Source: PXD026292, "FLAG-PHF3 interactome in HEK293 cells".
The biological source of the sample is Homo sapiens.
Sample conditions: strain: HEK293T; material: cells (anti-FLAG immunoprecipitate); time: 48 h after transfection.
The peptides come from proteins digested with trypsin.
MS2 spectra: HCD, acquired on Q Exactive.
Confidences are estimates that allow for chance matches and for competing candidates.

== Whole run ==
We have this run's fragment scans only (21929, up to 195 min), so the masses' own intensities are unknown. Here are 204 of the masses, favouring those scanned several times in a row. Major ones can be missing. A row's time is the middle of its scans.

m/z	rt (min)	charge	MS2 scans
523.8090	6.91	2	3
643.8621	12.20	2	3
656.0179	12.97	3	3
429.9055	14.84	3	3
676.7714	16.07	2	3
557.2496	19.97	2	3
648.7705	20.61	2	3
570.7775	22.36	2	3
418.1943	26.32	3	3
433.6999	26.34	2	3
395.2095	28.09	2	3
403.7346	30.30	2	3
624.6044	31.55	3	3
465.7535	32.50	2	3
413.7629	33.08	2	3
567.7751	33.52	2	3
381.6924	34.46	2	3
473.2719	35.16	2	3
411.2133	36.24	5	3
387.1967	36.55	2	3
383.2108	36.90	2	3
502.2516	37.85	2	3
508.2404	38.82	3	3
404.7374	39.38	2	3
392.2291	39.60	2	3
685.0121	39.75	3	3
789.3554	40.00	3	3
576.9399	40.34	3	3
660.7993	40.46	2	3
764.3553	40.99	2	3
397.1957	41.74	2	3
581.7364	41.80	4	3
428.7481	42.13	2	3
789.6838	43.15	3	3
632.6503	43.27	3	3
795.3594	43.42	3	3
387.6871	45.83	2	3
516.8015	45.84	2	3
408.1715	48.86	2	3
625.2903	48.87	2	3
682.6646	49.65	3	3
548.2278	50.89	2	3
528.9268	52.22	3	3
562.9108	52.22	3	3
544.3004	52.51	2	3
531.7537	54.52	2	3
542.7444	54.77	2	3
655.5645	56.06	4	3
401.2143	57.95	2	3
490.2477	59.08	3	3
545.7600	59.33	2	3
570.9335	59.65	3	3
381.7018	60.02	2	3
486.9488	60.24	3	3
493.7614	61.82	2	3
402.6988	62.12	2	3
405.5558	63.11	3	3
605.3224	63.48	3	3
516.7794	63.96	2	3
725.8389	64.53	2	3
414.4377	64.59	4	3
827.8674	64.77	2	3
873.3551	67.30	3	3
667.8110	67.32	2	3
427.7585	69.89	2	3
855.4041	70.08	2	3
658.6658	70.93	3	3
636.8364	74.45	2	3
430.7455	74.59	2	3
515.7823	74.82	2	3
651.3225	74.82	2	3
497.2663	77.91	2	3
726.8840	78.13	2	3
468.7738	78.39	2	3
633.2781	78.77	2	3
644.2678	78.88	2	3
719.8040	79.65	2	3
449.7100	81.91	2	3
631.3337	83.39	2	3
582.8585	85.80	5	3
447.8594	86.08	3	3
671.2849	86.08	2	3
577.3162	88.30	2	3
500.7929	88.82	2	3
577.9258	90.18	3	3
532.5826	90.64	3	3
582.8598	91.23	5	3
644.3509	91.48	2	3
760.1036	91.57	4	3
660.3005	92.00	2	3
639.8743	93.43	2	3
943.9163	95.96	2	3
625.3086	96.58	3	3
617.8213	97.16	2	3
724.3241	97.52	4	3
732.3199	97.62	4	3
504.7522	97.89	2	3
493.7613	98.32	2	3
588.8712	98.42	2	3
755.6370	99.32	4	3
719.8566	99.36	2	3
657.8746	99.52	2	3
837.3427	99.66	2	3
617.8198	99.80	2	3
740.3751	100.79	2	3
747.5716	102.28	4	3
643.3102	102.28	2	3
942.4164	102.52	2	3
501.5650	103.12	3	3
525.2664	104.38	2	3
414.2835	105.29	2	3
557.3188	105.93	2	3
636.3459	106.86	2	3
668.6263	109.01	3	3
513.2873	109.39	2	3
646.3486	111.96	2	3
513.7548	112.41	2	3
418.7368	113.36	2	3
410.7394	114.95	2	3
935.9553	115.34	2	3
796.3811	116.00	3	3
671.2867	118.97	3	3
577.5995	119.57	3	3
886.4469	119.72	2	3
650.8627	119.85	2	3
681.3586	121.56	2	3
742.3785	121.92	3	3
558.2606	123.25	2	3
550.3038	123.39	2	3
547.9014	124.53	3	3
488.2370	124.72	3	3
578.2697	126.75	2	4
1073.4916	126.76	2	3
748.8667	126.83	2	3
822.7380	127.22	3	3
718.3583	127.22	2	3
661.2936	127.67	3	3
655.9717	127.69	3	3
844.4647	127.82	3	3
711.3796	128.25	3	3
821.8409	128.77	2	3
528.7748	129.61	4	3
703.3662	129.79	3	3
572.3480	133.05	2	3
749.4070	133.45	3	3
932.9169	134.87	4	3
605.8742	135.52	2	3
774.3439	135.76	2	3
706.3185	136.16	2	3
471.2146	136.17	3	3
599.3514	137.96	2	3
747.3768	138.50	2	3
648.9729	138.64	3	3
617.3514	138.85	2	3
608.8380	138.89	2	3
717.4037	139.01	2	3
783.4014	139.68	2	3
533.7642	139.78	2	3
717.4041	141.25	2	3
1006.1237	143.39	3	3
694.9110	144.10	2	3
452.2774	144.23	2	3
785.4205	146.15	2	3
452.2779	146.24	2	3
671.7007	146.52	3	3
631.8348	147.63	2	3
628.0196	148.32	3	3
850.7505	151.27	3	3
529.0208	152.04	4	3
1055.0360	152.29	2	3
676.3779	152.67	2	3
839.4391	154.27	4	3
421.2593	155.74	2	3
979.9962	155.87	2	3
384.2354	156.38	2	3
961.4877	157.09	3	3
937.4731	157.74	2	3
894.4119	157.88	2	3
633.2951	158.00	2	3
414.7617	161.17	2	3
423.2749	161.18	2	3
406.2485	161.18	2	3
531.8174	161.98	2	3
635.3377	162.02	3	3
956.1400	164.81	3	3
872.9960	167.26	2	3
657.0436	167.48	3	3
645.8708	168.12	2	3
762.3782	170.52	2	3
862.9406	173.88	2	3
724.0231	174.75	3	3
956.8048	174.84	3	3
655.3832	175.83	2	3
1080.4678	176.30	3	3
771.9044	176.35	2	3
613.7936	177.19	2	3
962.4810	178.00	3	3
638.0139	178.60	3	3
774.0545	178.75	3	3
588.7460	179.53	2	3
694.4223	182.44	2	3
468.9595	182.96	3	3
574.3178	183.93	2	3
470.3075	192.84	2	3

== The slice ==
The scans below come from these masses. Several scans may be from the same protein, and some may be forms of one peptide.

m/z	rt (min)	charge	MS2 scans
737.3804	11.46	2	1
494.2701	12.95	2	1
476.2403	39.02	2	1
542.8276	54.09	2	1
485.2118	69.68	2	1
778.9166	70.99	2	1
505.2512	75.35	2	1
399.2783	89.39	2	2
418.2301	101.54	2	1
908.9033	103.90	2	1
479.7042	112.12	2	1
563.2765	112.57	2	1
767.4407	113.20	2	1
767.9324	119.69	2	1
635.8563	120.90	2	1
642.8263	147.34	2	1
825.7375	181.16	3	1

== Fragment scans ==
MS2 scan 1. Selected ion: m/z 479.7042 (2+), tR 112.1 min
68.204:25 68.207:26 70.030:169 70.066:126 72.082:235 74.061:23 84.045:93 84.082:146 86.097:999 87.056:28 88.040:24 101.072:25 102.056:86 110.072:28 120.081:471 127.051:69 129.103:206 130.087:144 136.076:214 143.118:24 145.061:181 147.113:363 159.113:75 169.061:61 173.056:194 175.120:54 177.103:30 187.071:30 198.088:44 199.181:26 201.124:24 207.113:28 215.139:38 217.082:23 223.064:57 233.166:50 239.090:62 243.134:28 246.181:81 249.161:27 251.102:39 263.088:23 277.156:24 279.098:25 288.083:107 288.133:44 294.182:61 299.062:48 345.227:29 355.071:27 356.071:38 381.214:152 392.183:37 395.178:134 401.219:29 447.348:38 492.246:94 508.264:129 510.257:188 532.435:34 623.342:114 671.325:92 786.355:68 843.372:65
Best match: N[Deamidated]GDYLC[Methylthio]VK (99%)
Peak identities:
| m/z | ion |
|---|---|
| 72.08 | imm V |
| 84.08 | imm K-NH3 |
| 86.10 | imm L/I |
| 88.04 | a1 |
| 129.10 | y1-H2O |
| 130.09 | y1-NH3 |
| 136.08 | imm Y |
| 145.06 | a2 |
| 147.11 | y1 |
| 173.06 | b2 |
| 246.18 | y2 |
| 249.16 | internal YL-CO |
| 251.10 | internal DY-CO |
| 263.09 | internal LC[Methylthio] |
| 277.16 | internal YL |
| 279.10 | internal DY |
| 288.08 | b3 |
| 392.18 | internal DYL |
| 395.18 | y3 |
| 508.26 | y4 |
| 671.33 | y5 |
| 786.36 | y6 |
| 843.37 | y7 |

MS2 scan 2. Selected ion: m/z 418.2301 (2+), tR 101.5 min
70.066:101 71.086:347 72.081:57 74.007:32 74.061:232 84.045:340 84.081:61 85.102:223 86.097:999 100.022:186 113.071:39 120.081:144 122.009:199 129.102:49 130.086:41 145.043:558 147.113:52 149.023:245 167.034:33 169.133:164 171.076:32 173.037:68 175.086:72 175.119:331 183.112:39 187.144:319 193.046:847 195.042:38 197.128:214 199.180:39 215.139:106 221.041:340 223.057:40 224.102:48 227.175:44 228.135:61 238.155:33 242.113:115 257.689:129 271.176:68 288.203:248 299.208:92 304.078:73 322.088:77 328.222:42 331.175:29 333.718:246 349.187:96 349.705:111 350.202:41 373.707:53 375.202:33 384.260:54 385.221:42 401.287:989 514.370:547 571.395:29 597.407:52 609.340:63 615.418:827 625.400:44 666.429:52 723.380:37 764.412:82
Best match: AC[Methylthio]TILLR (99%)
Peak identities:
| m/z | ion |
|---|---|
| 74.06 | imm T |
| 86.10 | imm L/I |
| 175.12 | y1 |
| 187.14 | internal TI-CO |
| 193.05 | a2 |
| 197.13 | internal TI-H2O |
| 199.18 | internal IL-CO |
| 215.14 | internal TI |
| 221.04 | b2 |
| 227.18 | internal IL |
| 257.69 | y4^2+ |
| 271.18 | y2-NH3 |
| 288.20 | y2 |
| 299.21 | y5-H2O^2+ |
| 304.08 | b3-H2O |
| 322.09 | b3 |
| 328.22 | internal TIL |
| 373.71 | y6-H2O^2+ |
| 384.26 | y3-NH3 |
| 401.29 | y3 |
| 514.37 | y4 |
| 597.41 | y5-H2O |
| 615.42 | y5 |
| 764.41 | y6 |

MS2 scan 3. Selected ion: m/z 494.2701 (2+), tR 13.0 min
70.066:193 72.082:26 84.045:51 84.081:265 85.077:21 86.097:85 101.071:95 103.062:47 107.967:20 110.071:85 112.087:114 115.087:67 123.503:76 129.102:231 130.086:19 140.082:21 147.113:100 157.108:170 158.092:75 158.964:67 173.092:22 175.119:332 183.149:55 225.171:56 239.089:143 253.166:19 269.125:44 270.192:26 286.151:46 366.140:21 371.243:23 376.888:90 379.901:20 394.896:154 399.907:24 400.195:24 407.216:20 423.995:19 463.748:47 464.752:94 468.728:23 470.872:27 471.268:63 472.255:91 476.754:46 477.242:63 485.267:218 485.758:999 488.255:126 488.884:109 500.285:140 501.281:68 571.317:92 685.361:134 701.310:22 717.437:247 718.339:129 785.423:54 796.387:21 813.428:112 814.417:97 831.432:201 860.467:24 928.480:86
Best match: RLTEANQR (99%)
Peak identities:
| m/z | ion |
|---|---|
| 84.05 | imm E-H2O |
| 86.10 | imm L/I |
| 101.07 | imm Q |
| 112.09 | imm R-NH3 |
| 157.11 | y1-H2O |
| 158.09 | y1-NH3 |
| 175.12 | y1 |
| 253.17 | b2-NH3 |
| 270.19 | b2 |
| 286.15 | y2-NH3 |
| 371.24 | b3 |
| 400.20 | y3-NH3 |
| 407.22 | b7^2+ |
| 485.27 | parent-H2O^2+ |
| 485.76 | parent-NH3^2+ |
| 488.26 | y4 |
| 500.29 | b4 |
| 571.32 | b5 |
| 685.36 | b6 |
| 701.31 | y6-NH3 |
| 718.34 | y6 |
| 785.42 | a7 |
| 796.39 | b7-NH3 |
| 813.43 | b7 |
| 814.42 | y7-NH3 |
| 831.43 | y7 |

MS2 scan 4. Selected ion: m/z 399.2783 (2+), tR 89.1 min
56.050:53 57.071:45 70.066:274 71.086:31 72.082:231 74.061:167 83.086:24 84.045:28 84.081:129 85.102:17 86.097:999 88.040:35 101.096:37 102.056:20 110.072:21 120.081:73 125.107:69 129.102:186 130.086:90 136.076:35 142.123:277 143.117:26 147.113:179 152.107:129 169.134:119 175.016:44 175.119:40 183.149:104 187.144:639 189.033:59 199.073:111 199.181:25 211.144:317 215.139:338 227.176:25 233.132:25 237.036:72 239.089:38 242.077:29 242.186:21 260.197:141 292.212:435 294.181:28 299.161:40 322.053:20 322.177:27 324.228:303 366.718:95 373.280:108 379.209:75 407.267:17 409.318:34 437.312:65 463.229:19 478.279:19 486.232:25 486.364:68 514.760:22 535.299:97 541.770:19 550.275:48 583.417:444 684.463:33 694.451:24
Best match: LTPLILK (90%)
Peak identities:
| m/z | ion |
|---|---|
| 70.07 | imm P |
| 74.06 | imm T |
| 84.08 | imm K-NH3 |
| 86.10 | imm L/I |
| 129.10 | y1-H2O |
| 130.09 | y1-NH3 |
| 147.11 | y1 |
| 183.15 | internal PL-CO |
| 187.14 | a2 |
| 199.18 | internal LI-CO |
| 211.14 | internal PL |
| 215.14 | b2 |
| 227.18 | internal LI |
| 242.19 | y2-H2O |
| 260.20 | y2 |
| 292.21 | y5^2+ |
| 294.18 | b3-H2O |
| 324.23 | internal PLI |
| 373.28 | y3 |
| 407.27 | b4-H2O |
| 437.31 | internal PLIL |
| 486.36 | y4 |
| 583.42 | y5 |
| 684.46 | y6 |
Looks chimeric with: DC[Methylthio]GVGFR, charge 2, m/z 400.16; its peaks: y1 175.12, b3 322.05, y3 379.21, y4 478.28, y5 535.30

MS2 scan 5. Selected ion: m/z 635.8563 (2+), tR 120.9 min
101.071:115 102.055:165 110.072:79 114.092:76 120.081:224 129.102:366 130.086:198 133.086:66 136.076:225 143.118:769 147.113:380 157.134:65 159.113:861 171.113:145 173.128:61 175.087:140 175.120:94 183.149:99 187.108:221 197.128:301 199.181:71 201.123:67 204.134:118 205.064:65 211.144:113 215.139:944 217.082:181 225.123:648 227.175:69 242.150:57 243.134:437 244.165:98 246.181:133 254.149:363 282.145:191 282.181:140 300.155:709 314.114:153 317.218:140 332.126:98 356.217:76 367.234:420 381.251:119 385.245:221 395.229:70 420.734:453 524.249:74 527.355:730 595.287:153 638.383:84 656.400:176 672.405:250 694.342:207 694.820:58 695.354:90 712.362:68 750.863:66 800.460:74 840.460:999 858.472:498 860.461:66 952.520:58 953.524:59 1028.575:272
Best match: ELGIW[Oxidation]EPLAVK (75%)
Peak identities:
| m/z | ion |
|---|---|
| 102.06 | a1 |
| 129.10 | y1-H2O |
| 130.09 | y1-NH3 |
| 143.12 | internal LG-CO |
| 147.11 | y1 |
| 171.11 | internal LG |
| 183.15 | internal PL-CO |
| 211.14 | internal PL |
| 215.14 | a2 |
| 225.12 | b2-H2O |
| 243.13 | b2 |
| 246.18 | y2 |
| 282.15 | b3-H2O |
| 282.18 | internal PLA |
| 300.16 | b3 |
| 314.11 | internal W[Oxidation]E-H2O |
| 317.22 | y3 |
| 332.13 | internal W[Oxidation]E |
| 381.25 | internal PLAV |
| 395.23 | b4-H2O |
| 420.73 | y7-H2O^2+ |
| 527.36 | y5 |
| 638.38 | y6-H2O |
| 656.40 | y6 |
| 840.46 | y7-H2O |
| 858.47 | y7 |
| 1028.58 | y9 |

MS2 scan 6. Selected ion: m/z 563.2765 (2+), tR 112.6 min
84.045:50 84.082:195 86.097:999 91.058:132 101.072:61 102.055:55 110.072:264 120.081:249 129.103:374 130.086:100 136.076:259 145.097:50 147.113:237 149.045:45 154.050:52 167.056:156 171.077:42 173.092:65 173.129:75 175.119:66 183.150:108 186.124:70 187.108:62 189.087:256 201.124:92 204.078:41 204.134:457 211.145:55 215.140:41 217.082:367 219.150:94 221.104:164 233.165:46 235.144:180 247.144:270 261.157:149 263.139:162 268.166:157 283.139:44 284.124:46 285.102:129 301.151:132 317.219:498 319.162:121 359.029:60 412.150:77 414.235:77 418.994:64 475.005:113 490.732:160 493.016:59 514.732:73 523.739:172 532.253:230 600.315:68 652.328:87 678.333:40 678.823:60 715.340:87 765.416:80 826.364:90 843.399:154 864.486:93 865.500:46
Best match: ATILDLSC[Trioxidation]NK (40%)
Peak identities:
| m/z | ion |
|---|---|
| 84.08 | imm K-NH3 |
| 86.10 | imm L/I |
| 129.10 | y1-H2O |
| 130.09 | y1-NH3 |
| 145.10 | a2 |
| 147.11 | y1 |
| 173.09 | b2 |
| 261.16 | y2 |
| 268.17 | b3-H2O |
| 412.15 | y3 |

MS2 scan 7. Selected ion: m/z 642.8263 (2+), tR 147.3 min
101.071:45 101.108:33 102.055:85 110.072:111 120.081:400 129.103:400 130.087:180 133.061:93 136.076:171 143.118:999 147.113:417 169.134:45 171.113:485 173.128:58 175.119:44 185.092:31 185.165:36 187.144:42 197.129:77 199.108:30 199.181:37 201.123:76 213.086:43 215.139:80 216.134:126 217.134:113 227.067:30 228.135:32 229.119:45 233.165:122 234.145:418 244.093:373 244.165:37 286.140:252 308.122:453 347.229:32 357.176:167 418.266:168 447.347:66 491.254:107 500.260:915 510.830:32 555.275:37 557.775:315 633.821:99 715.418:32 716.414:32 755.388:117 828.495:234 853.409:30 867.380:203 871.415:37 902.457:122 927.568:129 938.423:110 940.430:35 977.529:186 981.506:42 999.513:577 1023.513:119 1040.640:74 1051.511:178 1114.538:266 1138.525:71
Best match: GIDPFSLDALSK and a sodium ion in place of a proton (+21.982 Da), position not fixed by the fragments (90%)
Peak identities:
| m/z | ion |
|---|---|
| 101.11 | imm K |
| 120.08 | imm F |
| 129.10 | y1-H2O |
| 130.09 | y1-NH3 |
| 143.12 | a2 |
| 147.11 | y1 |
| 171.11 | b2 |
| 173.13 | internal SL-CO |
| 185.09 | internal DP-CO |
| 201.12 | internal SL |
| 213.09 | internal DP |
| 216.13 | y2-H2O |
| 229.12 | internal ID |
| 234.15 | y2 |
| 286.14 | b3 |
| 347.23 | y3 |
| 418.27 | y4 |
| 491.25 | y9-H2O^2+ |
| 500.26 | y9^2+ |
| 555.28 | y5 |
| 557.78 | y10^2+ |
| 633.82 | parent-H2O^2+ |
| 755.39 | y7 |
| 867.38 | b8 |
| 902.46 | y8 |
| 938.42 | b9 |
| 981.51 | y9-H2O |
| 999.51 | y9 |
| 1023.51 | a10 |
| 1051.51 | b10 |
| 1114.54 | y10 |

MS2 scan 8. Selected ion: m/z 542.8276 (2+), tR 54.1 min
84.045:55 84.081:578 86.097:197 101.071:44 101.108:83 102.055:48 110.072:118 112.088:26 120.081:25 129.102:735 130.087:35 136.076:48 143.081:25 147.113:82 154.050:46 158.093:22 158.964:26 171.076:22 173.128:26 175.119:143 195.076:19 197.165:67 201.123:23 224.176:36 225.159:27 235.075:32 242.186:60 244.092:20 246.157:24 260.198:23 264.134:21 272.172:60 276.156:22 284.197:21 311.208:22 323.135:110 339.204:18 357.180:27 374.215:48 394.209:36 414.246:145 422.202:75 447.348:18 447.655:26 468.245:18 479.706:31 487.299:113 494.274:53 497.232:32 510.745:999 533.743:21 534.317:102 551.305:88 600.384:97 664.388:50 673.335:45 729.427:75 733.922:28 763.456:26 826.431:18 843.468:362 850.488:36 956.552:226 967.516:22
Best match: KLNEILQAR (99%)
Peak identities:
| m/z | ion |
|---|---|
| 84.05 | imm E-H2O |
| 84.08 | imm K-NH3 |
| 86.10 | imm L/I |
| 101.07 | imm Q |
| 101.11 | a1 |
| 102.06 | imm E |
| 112.09 | imm R-NH3 |
| 158.09 | y1-NH3 |
| 175.12 | y1 |
| 224.18 | b2-H2O |
| 225.16 | b2-NH3 |
| 242.19 | b2 |
| 246.16 | y2 |
| 339.20 | b3-NH3 |
| 357.18 | internal LNE |
| 374.22 | y3 |
| 468.25 | b4-NH3 |
| 487.30 | y4 |
| 534.32 | parent-NH3^2+ |
| 600.38 | y5 |
| 729.43 | y6 |
| 843.47 | y7 |
| 956.55 | y8 |

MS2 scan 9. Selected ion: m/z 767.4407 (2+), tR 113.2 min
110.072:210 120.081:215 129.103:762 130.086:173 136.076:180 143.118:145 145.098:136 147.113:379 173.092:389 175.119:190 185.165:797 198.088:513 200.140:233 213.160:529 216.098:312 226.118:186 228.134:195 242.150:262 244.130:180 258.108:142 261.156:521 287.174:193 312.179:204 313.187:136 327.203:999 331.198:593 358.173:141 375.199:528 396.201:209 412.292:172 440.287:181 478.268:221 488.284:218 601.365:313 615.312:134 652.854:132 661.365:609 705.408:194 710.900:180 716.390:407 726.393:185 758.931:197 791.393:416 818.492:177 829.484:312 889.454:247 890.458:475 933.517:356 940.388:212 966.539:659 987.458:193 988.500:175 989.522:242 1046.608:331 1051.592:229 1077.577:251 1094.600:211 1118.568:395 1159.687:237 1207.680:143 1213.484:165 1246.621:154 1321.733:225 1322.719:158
Best match: LVNLQHLDLLNNK (99%)
Peak identities:
| m/z | ion |
|---|---|
| 110.07 | imm H |
| 129.10 | y1-H2O |
| 130.09 | y1-NH3 |
| 147.11 | y1 |
| 185.17 | a2 |
| 200.14 | internal NL-CO |
| 213.16 | b2 |
| 228.13 | internal NL |
| 242.15 | internal LQ |
| 244.13 | y2-NH3 |
| 261.16 | y2 |
| 327.20 | b3 |
| 358.17 | y3-NH3 |
| 375.20 | y3 |
| 412.29 | a4 |
| 440.29 | b4 |
| 488.28 | y4 |
| 601.37 | y5 |
| 652.85 | y11-NH3^2+ |
| 661.37 | y11^2+ |
| 705.41 | b6 |
| 710.90 | y12^2+ |
| 716.39 | y6 |
| 758.93 | parent-NH3^2+ |
| 818.49 | b7 |
| 829.48 | y7 |
| 933.52 | b8 |
| 966.54 | y8 |
| 1046.61 | b9 |
| 1077.58 | y9-NH3 |
| 1094.60 | y9 |
| 1159.69 | b10 |
| 1207.68 | y10 |
| 1321.73 | y11 |

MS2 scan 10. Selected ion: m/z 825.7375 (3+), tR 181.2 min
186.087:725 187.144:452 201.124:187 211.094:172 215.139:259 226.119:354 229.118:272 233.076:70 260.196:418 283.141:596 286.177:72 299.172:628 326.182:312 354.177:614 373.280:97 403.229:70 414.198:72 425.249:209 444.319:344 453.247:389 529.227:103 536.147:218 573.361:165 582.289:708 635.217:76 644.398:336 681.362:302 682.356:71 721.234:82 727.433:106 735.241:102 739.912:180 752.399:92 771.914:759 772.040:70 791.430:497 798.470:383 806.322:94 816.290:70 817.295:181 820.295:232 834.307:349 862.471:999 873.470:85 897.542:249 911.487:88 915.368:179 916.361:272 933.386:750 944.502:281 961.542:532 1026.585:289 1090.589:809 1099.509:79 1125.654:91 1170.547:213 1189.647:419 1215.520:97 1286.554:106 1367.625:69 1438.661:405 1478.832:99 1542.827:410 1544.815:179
Best match: NAIDDGC[Methylthio]VVPGAGAVEVAM[Oxidation]AEALIK (99%)
Peak identities:
| m/z | ion |
|---|---|
| 186.09 | b2 |
| 187.14 | y3^2+ |
| 201.12 | internal ID-CO |
| 226.12 | internal PGA |
| 229.12 | internal ID |
| 260.20 | y2 |
| 283.14 | internal PGAG |
| 299.17 | b3 |
| 354.18 | internal PGAGA |
| 373.28 | y3 |
| 414.20 | b4 |
| 444.32 | y4 |
| 453.25 | internal PGAGAV |
| 529.23 | b5 |
| 573.36 | y5 |
| 644.40 | y6 |
| 727.43 | y7-CH4SO |
| 735.24 | b7 |
| 739.91 | y16-CH4SO^2+ |
| 771.91 | y16^2+ |
| 791.43 | y7 |
| 798.47 | y8-CH4SO |
| 806.32 | a8 |
| 817.30 | b8-NH3 |
| 834.31 | b8 |
| 862.47 | y8 |
| 897.54 | y9-CH4SO |
| 915.37 | b9-H2O |
| 916.36 | b9-NH3 |
| 933.39 | b9 |
| 944.50 | y9-NH3 |
| 961.54 | y9 |
| 1026.59 | y10-CH4SO |
| 1090.59 | y10 |
| 1125.65 | y11-CH4SO |
| 1189.65 | y11 |
| 1215.52 | b13 |
| 1286.55 | b14 |
| 1367.63 | b15-H2O |
| 1478.83 | y16-CH4SO |
| 1542.83 | y16 |

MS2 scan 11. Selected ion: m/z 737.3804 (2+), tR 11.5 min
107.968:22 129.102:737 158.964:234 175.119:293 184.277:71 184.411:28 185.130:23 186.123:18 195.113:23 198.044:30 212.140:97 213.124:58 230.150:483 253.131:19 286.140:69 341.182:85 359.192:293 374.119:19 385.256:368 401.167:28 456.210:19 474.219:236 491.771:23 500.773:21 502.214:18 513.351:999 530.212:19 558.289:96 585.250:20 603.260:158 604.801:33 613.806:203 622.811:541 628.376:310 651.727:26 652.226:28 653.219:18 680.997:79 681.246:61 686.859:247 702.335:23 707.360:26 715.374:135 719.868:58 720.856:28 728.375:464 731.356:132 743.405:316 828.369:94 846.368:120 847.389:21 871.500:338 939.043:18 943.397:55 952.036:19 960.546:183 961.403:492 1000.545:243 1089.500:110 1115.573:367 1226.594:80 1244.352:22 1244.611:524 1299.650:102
Best match: TKEDEKDDKPIR (99%)
Peak identities:
| m/z | ion |
|---|---|
| 175.12 | y1 |
| 212.14 | b2-H2O |
| 213.12 | b2-NH3 |
| 230.15 | b2 |
| 341.18 | b3-H2O |
| 359.19 | b3 |
| 374.12 | internal EDE |
| 385.26 | y3 |
| 456.21 | b4-H2O |
| 474.22 | b4 |
| 491.77 | y8-H2O^2+ |
| 500.77 | y8^2+ |
| 502.21 | internal KEDE |
| 513.35 | y4 |
| 558.29 | y9^2+ |
| 585.25 | b5-H2O |
| 603.26 | b5 |
| 613.81 | y10-H2O^2+ |
| 622.81 | y10^2+ |
| 628.38 | y5 |
| 686.86 | y11^2+ |
| 728.38 | parent-H2O^2+ |
| 731.36 | b6 |
| 743.41 | y6 |
| 828.37 | b7-H2O |
| 871.50 | y7 |
| 943.40 | b8-H2O |
| 961.40 | b8 |
| 1000.55 | y8 |
| 1089.50 | b9 |
| 1115.57 | y9 |
| 1226.59 | y10-H2O |
| 1244.61 | y10 |
| 1299.65 | b11 |

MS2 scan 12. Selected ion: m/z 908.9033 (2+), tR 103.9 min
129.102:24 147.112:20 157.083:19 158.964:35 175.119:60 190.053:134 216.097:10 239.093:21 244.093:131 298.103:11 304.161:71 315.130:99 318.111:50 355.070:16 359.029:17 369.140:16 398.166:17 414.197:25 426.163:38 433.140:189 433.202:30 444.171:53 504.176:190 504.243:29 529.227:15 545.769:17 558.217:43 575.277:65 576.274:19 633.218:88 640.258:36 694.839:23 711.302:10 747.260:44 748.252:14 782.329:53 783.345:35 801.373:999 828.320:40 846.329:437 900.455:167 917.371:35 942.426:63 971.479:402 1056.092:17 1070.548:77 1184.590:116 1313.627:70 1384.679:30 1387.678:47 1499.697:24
Best match: [Acetyl]-M[Oxidation]QDAENVAVPEAAEER (99%)
Peak identities:
| m/z | ion |
|---|---|
| 175.12 | y1 |
| 190.05 | b1 |
| 216.10 | internal QD-CO |
| 244.09 | internal QD |
| 304.16 | y2 |
| 315.13 | internal QDA |
| 318.11 | b2 |
| 369.14 | b3-CH4SO |
| 414.20 | internal AENV |
| 433.14 | b3 |
| 433.20 | y3 |
| 444.17 | internal QDAE |
| 504.18 | b4 |
| 504.24 | y4 |
| 575.28 | y5 |
| 633.22 | b5 |
| 747.26 | b6 |
| 782.33 | b7-CH4SO |
| 801.37 | y7 |
| 828.32 | b7-H2O |
| 846.33 | b7 |
| 917.37 | b8 |
| 971.48 | y9 |
| 1070.55 | y10 |
| 1184.59 | y11 |
| 1313.63 | y12 |
| 1384.68 | y13 |
| 1499.70 | y14 |

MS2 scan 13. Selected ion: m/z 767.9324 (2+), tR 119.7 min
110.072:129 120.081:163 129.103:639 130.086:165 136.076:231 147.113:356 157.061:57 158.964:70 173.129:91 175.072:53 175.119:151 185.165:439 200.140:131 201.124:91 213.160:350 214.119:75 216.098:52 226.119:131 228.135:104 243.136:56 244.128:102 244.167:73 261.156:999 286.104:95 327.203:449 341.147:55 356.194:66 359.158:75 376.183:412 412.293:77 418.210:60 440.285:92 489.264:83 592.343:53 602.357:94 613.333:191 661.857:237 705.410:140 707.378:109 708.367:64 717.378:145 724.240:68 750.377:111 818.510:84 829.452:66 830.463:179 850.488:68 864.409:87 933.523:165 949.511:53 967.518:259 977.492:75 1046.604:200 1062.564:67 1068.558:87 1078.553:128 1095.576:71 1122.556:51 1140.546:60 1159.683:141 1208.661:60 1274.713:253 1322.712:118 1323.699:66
Compared with scan 9, this peptide measures about 0.98 Da heavier. Shared peaks include scan 9's b3, b4, b6, b8, b9, b10, y1 and y2. Shifted by that mass: that scan's y3 to 376.18, y4 to 489.26, y5 to 602.36, y6 to 717.38, y7 to 830.46.
Best match: LVNLQHLDLLN[Deamidated]NK (99%)
Peak identities:
| m/z | ion |
|---|---|
| 110.07 | imm H |
| 129.10 | y1-H2O |
| 130.09 | y1-NH3 |
| 147.11 | y1 |
| 185.17 | a2 |
| 200.14 | internal NL-CO |
| 213.16 | b2 |
| 214.12 | internal VN |
| 228.14 | internal NL |
| 244.13 | y2-NH3 |
| 261.16 | y2 |
| 327.20 | b3 |
| 356.19 | internal NLQ |
| 359.16 | y3-NH3 |
| 376.18 | y3 |
| 412.29 | a4 |
| 440.29 | b4 |
| 489.26 | y4 |
| 602.36 | y5 |
| 661.86 | y11^2+ |
| 705.41 | b6 |
| 717.38 | y6 |
| 830.46 | y7 |
| 933.52 | b8 |
| 949.51 | y8-H2O |
| 967.52 | y8 |
| 1046.60 | b9 |
| 1078.55 | y9-NH3 |
| 1095.58 | y9 |
| 1159.68 | b10 |
| 1208.66 | y10 |
| 1274.71 | b11 |
| 1322.71 | y11 |

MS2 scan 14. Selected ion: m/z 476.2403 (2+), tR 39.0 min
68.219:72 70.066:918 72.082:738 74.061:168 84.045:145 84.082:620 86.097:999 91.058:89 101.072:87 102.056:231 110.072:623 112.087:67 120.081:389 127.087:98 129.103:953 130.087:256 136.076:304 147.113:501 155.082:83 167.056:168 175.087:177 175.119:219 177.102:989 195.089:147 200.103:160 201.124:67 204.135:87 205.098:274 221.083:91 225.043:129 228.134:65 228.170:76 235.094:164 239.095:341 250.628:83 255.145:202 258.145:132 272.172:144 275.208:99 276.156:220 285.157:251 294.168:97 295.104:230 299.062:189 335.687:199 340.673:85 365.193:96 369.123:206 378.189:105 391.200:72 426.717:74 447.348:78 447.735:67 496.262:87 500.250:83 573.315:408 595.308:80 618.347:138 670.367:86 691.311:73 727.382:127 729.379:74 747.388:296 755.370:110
Best match: GFEDEVKK (75%)
Peak identities:
| m/z | ion |
|---|---|
| 72.08 | imm V |
| 84.05 | imm E-H2O |
| 84.08 | imm K-NH3 |
| 102.06 | imm E |
| 120.08 | imm F |
| 129.10 | y1-H2O |
| 130.09 | y1-NH3 |
| 147.11 | y1 |
| 177.10 | a2 |
| 205.10 | b2 |
| 275.21 | y2 |
| 365.19 | y6-H2O^2+ |
| 447.74 | y7^2+ |
| 618.35 | y5 |
| 729.38 | y6-H2O |
| 747.39 | y6 |

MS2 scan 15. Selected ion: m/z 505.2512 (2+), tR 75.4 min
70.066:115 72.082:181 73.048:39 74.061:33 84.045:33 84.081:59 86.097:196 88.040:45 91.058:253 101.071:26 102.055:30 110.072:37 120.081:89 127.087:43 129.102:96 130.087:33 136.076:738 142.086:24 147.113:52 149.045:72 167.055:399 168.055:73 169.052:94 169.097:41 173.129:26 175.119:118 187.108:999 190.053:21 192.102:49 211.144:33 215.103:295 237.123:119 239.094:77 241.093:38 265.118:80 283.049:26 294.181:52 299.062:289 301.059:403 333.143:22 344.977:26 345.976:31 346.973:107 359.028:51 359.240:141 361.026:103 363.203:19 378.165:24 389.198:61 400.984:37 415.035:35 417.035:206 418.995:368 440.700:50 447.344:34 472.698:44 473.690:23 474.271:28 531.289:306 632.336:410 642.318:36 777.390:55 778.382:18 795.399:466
Best match: DVYTGDALR (99%)
Peak identities:
| m/z | ion |
|---|---|
| 72.08 | imm V |
| 74.06 | imm T |
| 86.10 | imm L/I |
| 88.04 | a1 |
| 136.08 | imm Y |
| 175.12 | y1 |
| 187.11 | a2 |
| 215.10 | b2 |
| 237.12 | internal YT-CO |
| 265.12 | internal YT |
| 359.24 | y3 |
| 378.17 | b3 |
| 389.20 | y7-H2O^2+ |
| 474.27 | y4 |
| 531.29 | y5 |
| 632.34 | y6 |
| 777.39 | y7-H2O |
| 795.40 | y7 |

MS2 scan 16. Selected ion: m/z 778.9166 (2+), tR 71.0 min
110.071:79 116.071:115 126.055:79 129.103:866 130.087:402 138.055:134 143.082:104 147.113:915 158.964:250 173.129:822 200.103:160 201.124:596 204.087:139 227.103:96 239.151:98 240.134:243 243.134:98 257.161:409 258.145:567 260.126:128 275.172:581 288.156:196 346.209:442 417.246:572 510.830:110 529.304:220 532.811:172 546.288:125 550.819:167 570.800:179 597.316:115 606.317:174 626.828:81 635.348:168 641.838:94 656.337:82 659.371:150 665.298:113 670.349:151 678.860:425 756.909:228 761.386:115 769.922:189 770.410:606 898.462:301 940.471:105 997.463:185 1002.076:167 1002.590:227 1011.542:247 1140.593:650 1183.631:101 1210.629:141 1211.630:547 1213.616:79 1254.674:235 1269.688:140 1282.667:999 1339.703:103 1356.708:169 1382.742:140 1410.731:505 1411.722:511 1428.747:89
Best match: TVSPDRLELEAAQK (99%)
Peak identities:
| m/z | ion |
|---|---|
| 129.10 | y1-H2O |
| 130.09 | y1-NH3 |
| 143.08 | internal AA |
| 147.11 | y1 |
| 173.13 | a2 |
| 200.10 | internal AQ |
| 201.12 | b2 |
| 243.13 | internal LE |
| 257.16 | y2-H2O |
| 258.15 | y2-NH3 |
| 275.17 | y2 |
| 288.16 | b3 |
| 346.21 | y3 |
| 417.25 | y4 |
| 529.30 | y9^2+ |
| 546.29 | y5 |
| 570.80 | b10^2+ |
| 597.32 | b11-H2O^2+ |
| 606.32 | b11^2+ |
| 626.83 | y11-NH3^2+ |
| 635.35 | y11^2+ |
| 641.84 | b12^2+ |
| 656.34 | b6 |
| 659.37 | y6 |
| 670.35 | y12-NH3^2+ |
| 678.86 | y12^2+ |
| 770.41 | parent-NH3^2+ |
| 898.46 | b8 |
| 1011.54 | b9 |
| 1140.59 | b10 |
| 1183.63 | a11 |
| 1211.63 | b11 |
| 1254.67 | a12 |
| 1269.69 | y11 |
| 1282.67 | b12 |
| 1356.71 | y12 |
| 1410.73 | b13 |

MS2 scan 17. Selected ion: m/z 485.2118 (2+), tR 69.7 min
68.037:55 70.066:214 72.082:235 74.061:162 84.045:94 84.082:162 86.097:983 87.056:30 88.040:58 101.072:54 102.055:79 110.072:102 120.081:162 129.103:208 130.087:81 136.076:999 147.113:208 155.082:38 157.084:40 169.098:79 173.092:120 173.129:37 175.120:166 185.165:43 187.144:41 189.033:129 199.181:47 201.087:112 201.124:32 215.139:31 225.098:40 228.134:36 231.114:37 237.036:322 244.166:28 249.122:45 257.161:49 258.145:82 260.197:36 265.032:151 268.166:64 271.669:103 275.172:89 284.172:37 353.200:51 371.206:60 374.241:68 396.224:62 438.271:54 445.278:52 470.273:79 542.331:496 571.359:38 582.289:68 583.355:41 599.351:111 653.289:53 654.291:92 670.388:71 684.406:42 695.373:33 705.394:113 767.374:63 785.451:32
Best match: DC[Methylthio]YPAVQK (99%)
Peak identities:
| m/z | ion |
|---|---|
| 70.07 | imm P |
| 72.08 | imm V |
| 84.05 | imm Q-NH3 |
| 84.08 | imm K-NH3 |
| 88.04 | a1 |
| 101.07 | imm Q |
| 129.10 | y1-H2O |
| 130.09 | y1-NH3 |
| 136.08 | imm Y |
| 147.11 | y1 |
| 169.10 | internal PA |
| 228.13 | internal VQ |
| 237.04 | a2 |
| 257.16 | y2-H2O |
| 258.15 | y2-NH3 |
| 265.03 | b2 |
| 268.17 | internal PAV |
| 271.67 | y5^2+ |
| 275.17 | y2 |
| 353.20 | y6^2+ |
| 374.24 | y3 |
| 396.22 | internal PAVQ |
| 445.28 | y4 |
| 542.33 | y5 |
| 705.39 | y6 |
Looks chimeric with: RLESIATTLVSHK, charge 3, m/z 485.62; its peaks: y2 284.17, y3 371.21, y4 470.27, y5 583.36, b5 599.35, b6 670.39, y6 684.41, y7 785.45

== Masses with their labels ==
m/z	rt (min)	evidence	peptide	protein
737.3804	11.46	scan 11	TKEDEKDDKPIR	PSMC2
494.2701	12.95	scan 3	RLTEANQR	GEMIN5
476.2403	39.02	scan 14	GFEDEVKK (uncertain)	BZW1, if the peptide is right
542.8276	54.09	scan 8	KLNEILQAR	EIF3CL (or a close relative)
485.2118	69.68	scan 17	DC[Methylthio]YPAVQK	KPNB1
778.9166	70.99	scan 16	TVSPDRLELEAAQK	KPNB1
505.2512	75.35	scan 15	DVYTGDALR	PSMB1
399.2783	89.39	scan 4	LTPLILK	-
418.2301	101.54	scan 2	AC[Methylthio]TILLR	CCT3
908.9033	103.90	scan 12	[Acetyl]-M[Oxidation]QDAENVAVPEAAEER	EIF3B
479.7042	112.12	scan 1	N[Deamidated]GDYLC[Methylthio]VK	EIF3B
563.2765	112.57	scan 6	ATILDLSC[Trioxidation]NK (only a guess)	LRRC59, if the peptide is right
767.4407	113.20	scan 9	LVNLQHLDLLNNK	LRRC59
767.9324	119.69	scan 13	LVNLQHLDLLN[Deamidated]NK	LRRC59
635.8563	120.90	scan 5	ELGIW[Oxidation]EPLAVK (uncertain)	CCT3, if the peptide is right
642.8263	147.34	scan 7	GIDPFSLDALSK plus a sodium ion in place of a proton (+21.982 Da), site not determined	CCT6A
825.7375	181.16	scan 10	NAIDDGC[Methylthio]VVPGAGAVEVAM[Oxidation]AEALIK	CCT6A

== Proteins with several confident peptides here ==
- Scans 1 and 12: 2 peptides of Eukaryotic translation initiation factor 3 subunit B (EIF3B, P55884). These scans cover residues 1-16 and 522-529 of its 814 residues.
- Scans 7 and 10: 2 peptides of T-complex protein 1 subunit zeta (CCT6A, P40227). These scans cover residues 296-307 and 400-424 of its 531 residues.
- Scans 16 and 17: 2 peptides of Importin subunit beta-1 (KPNB1, Q14974). These scans cover residues 10-23 and 542-549 of its 876 residues.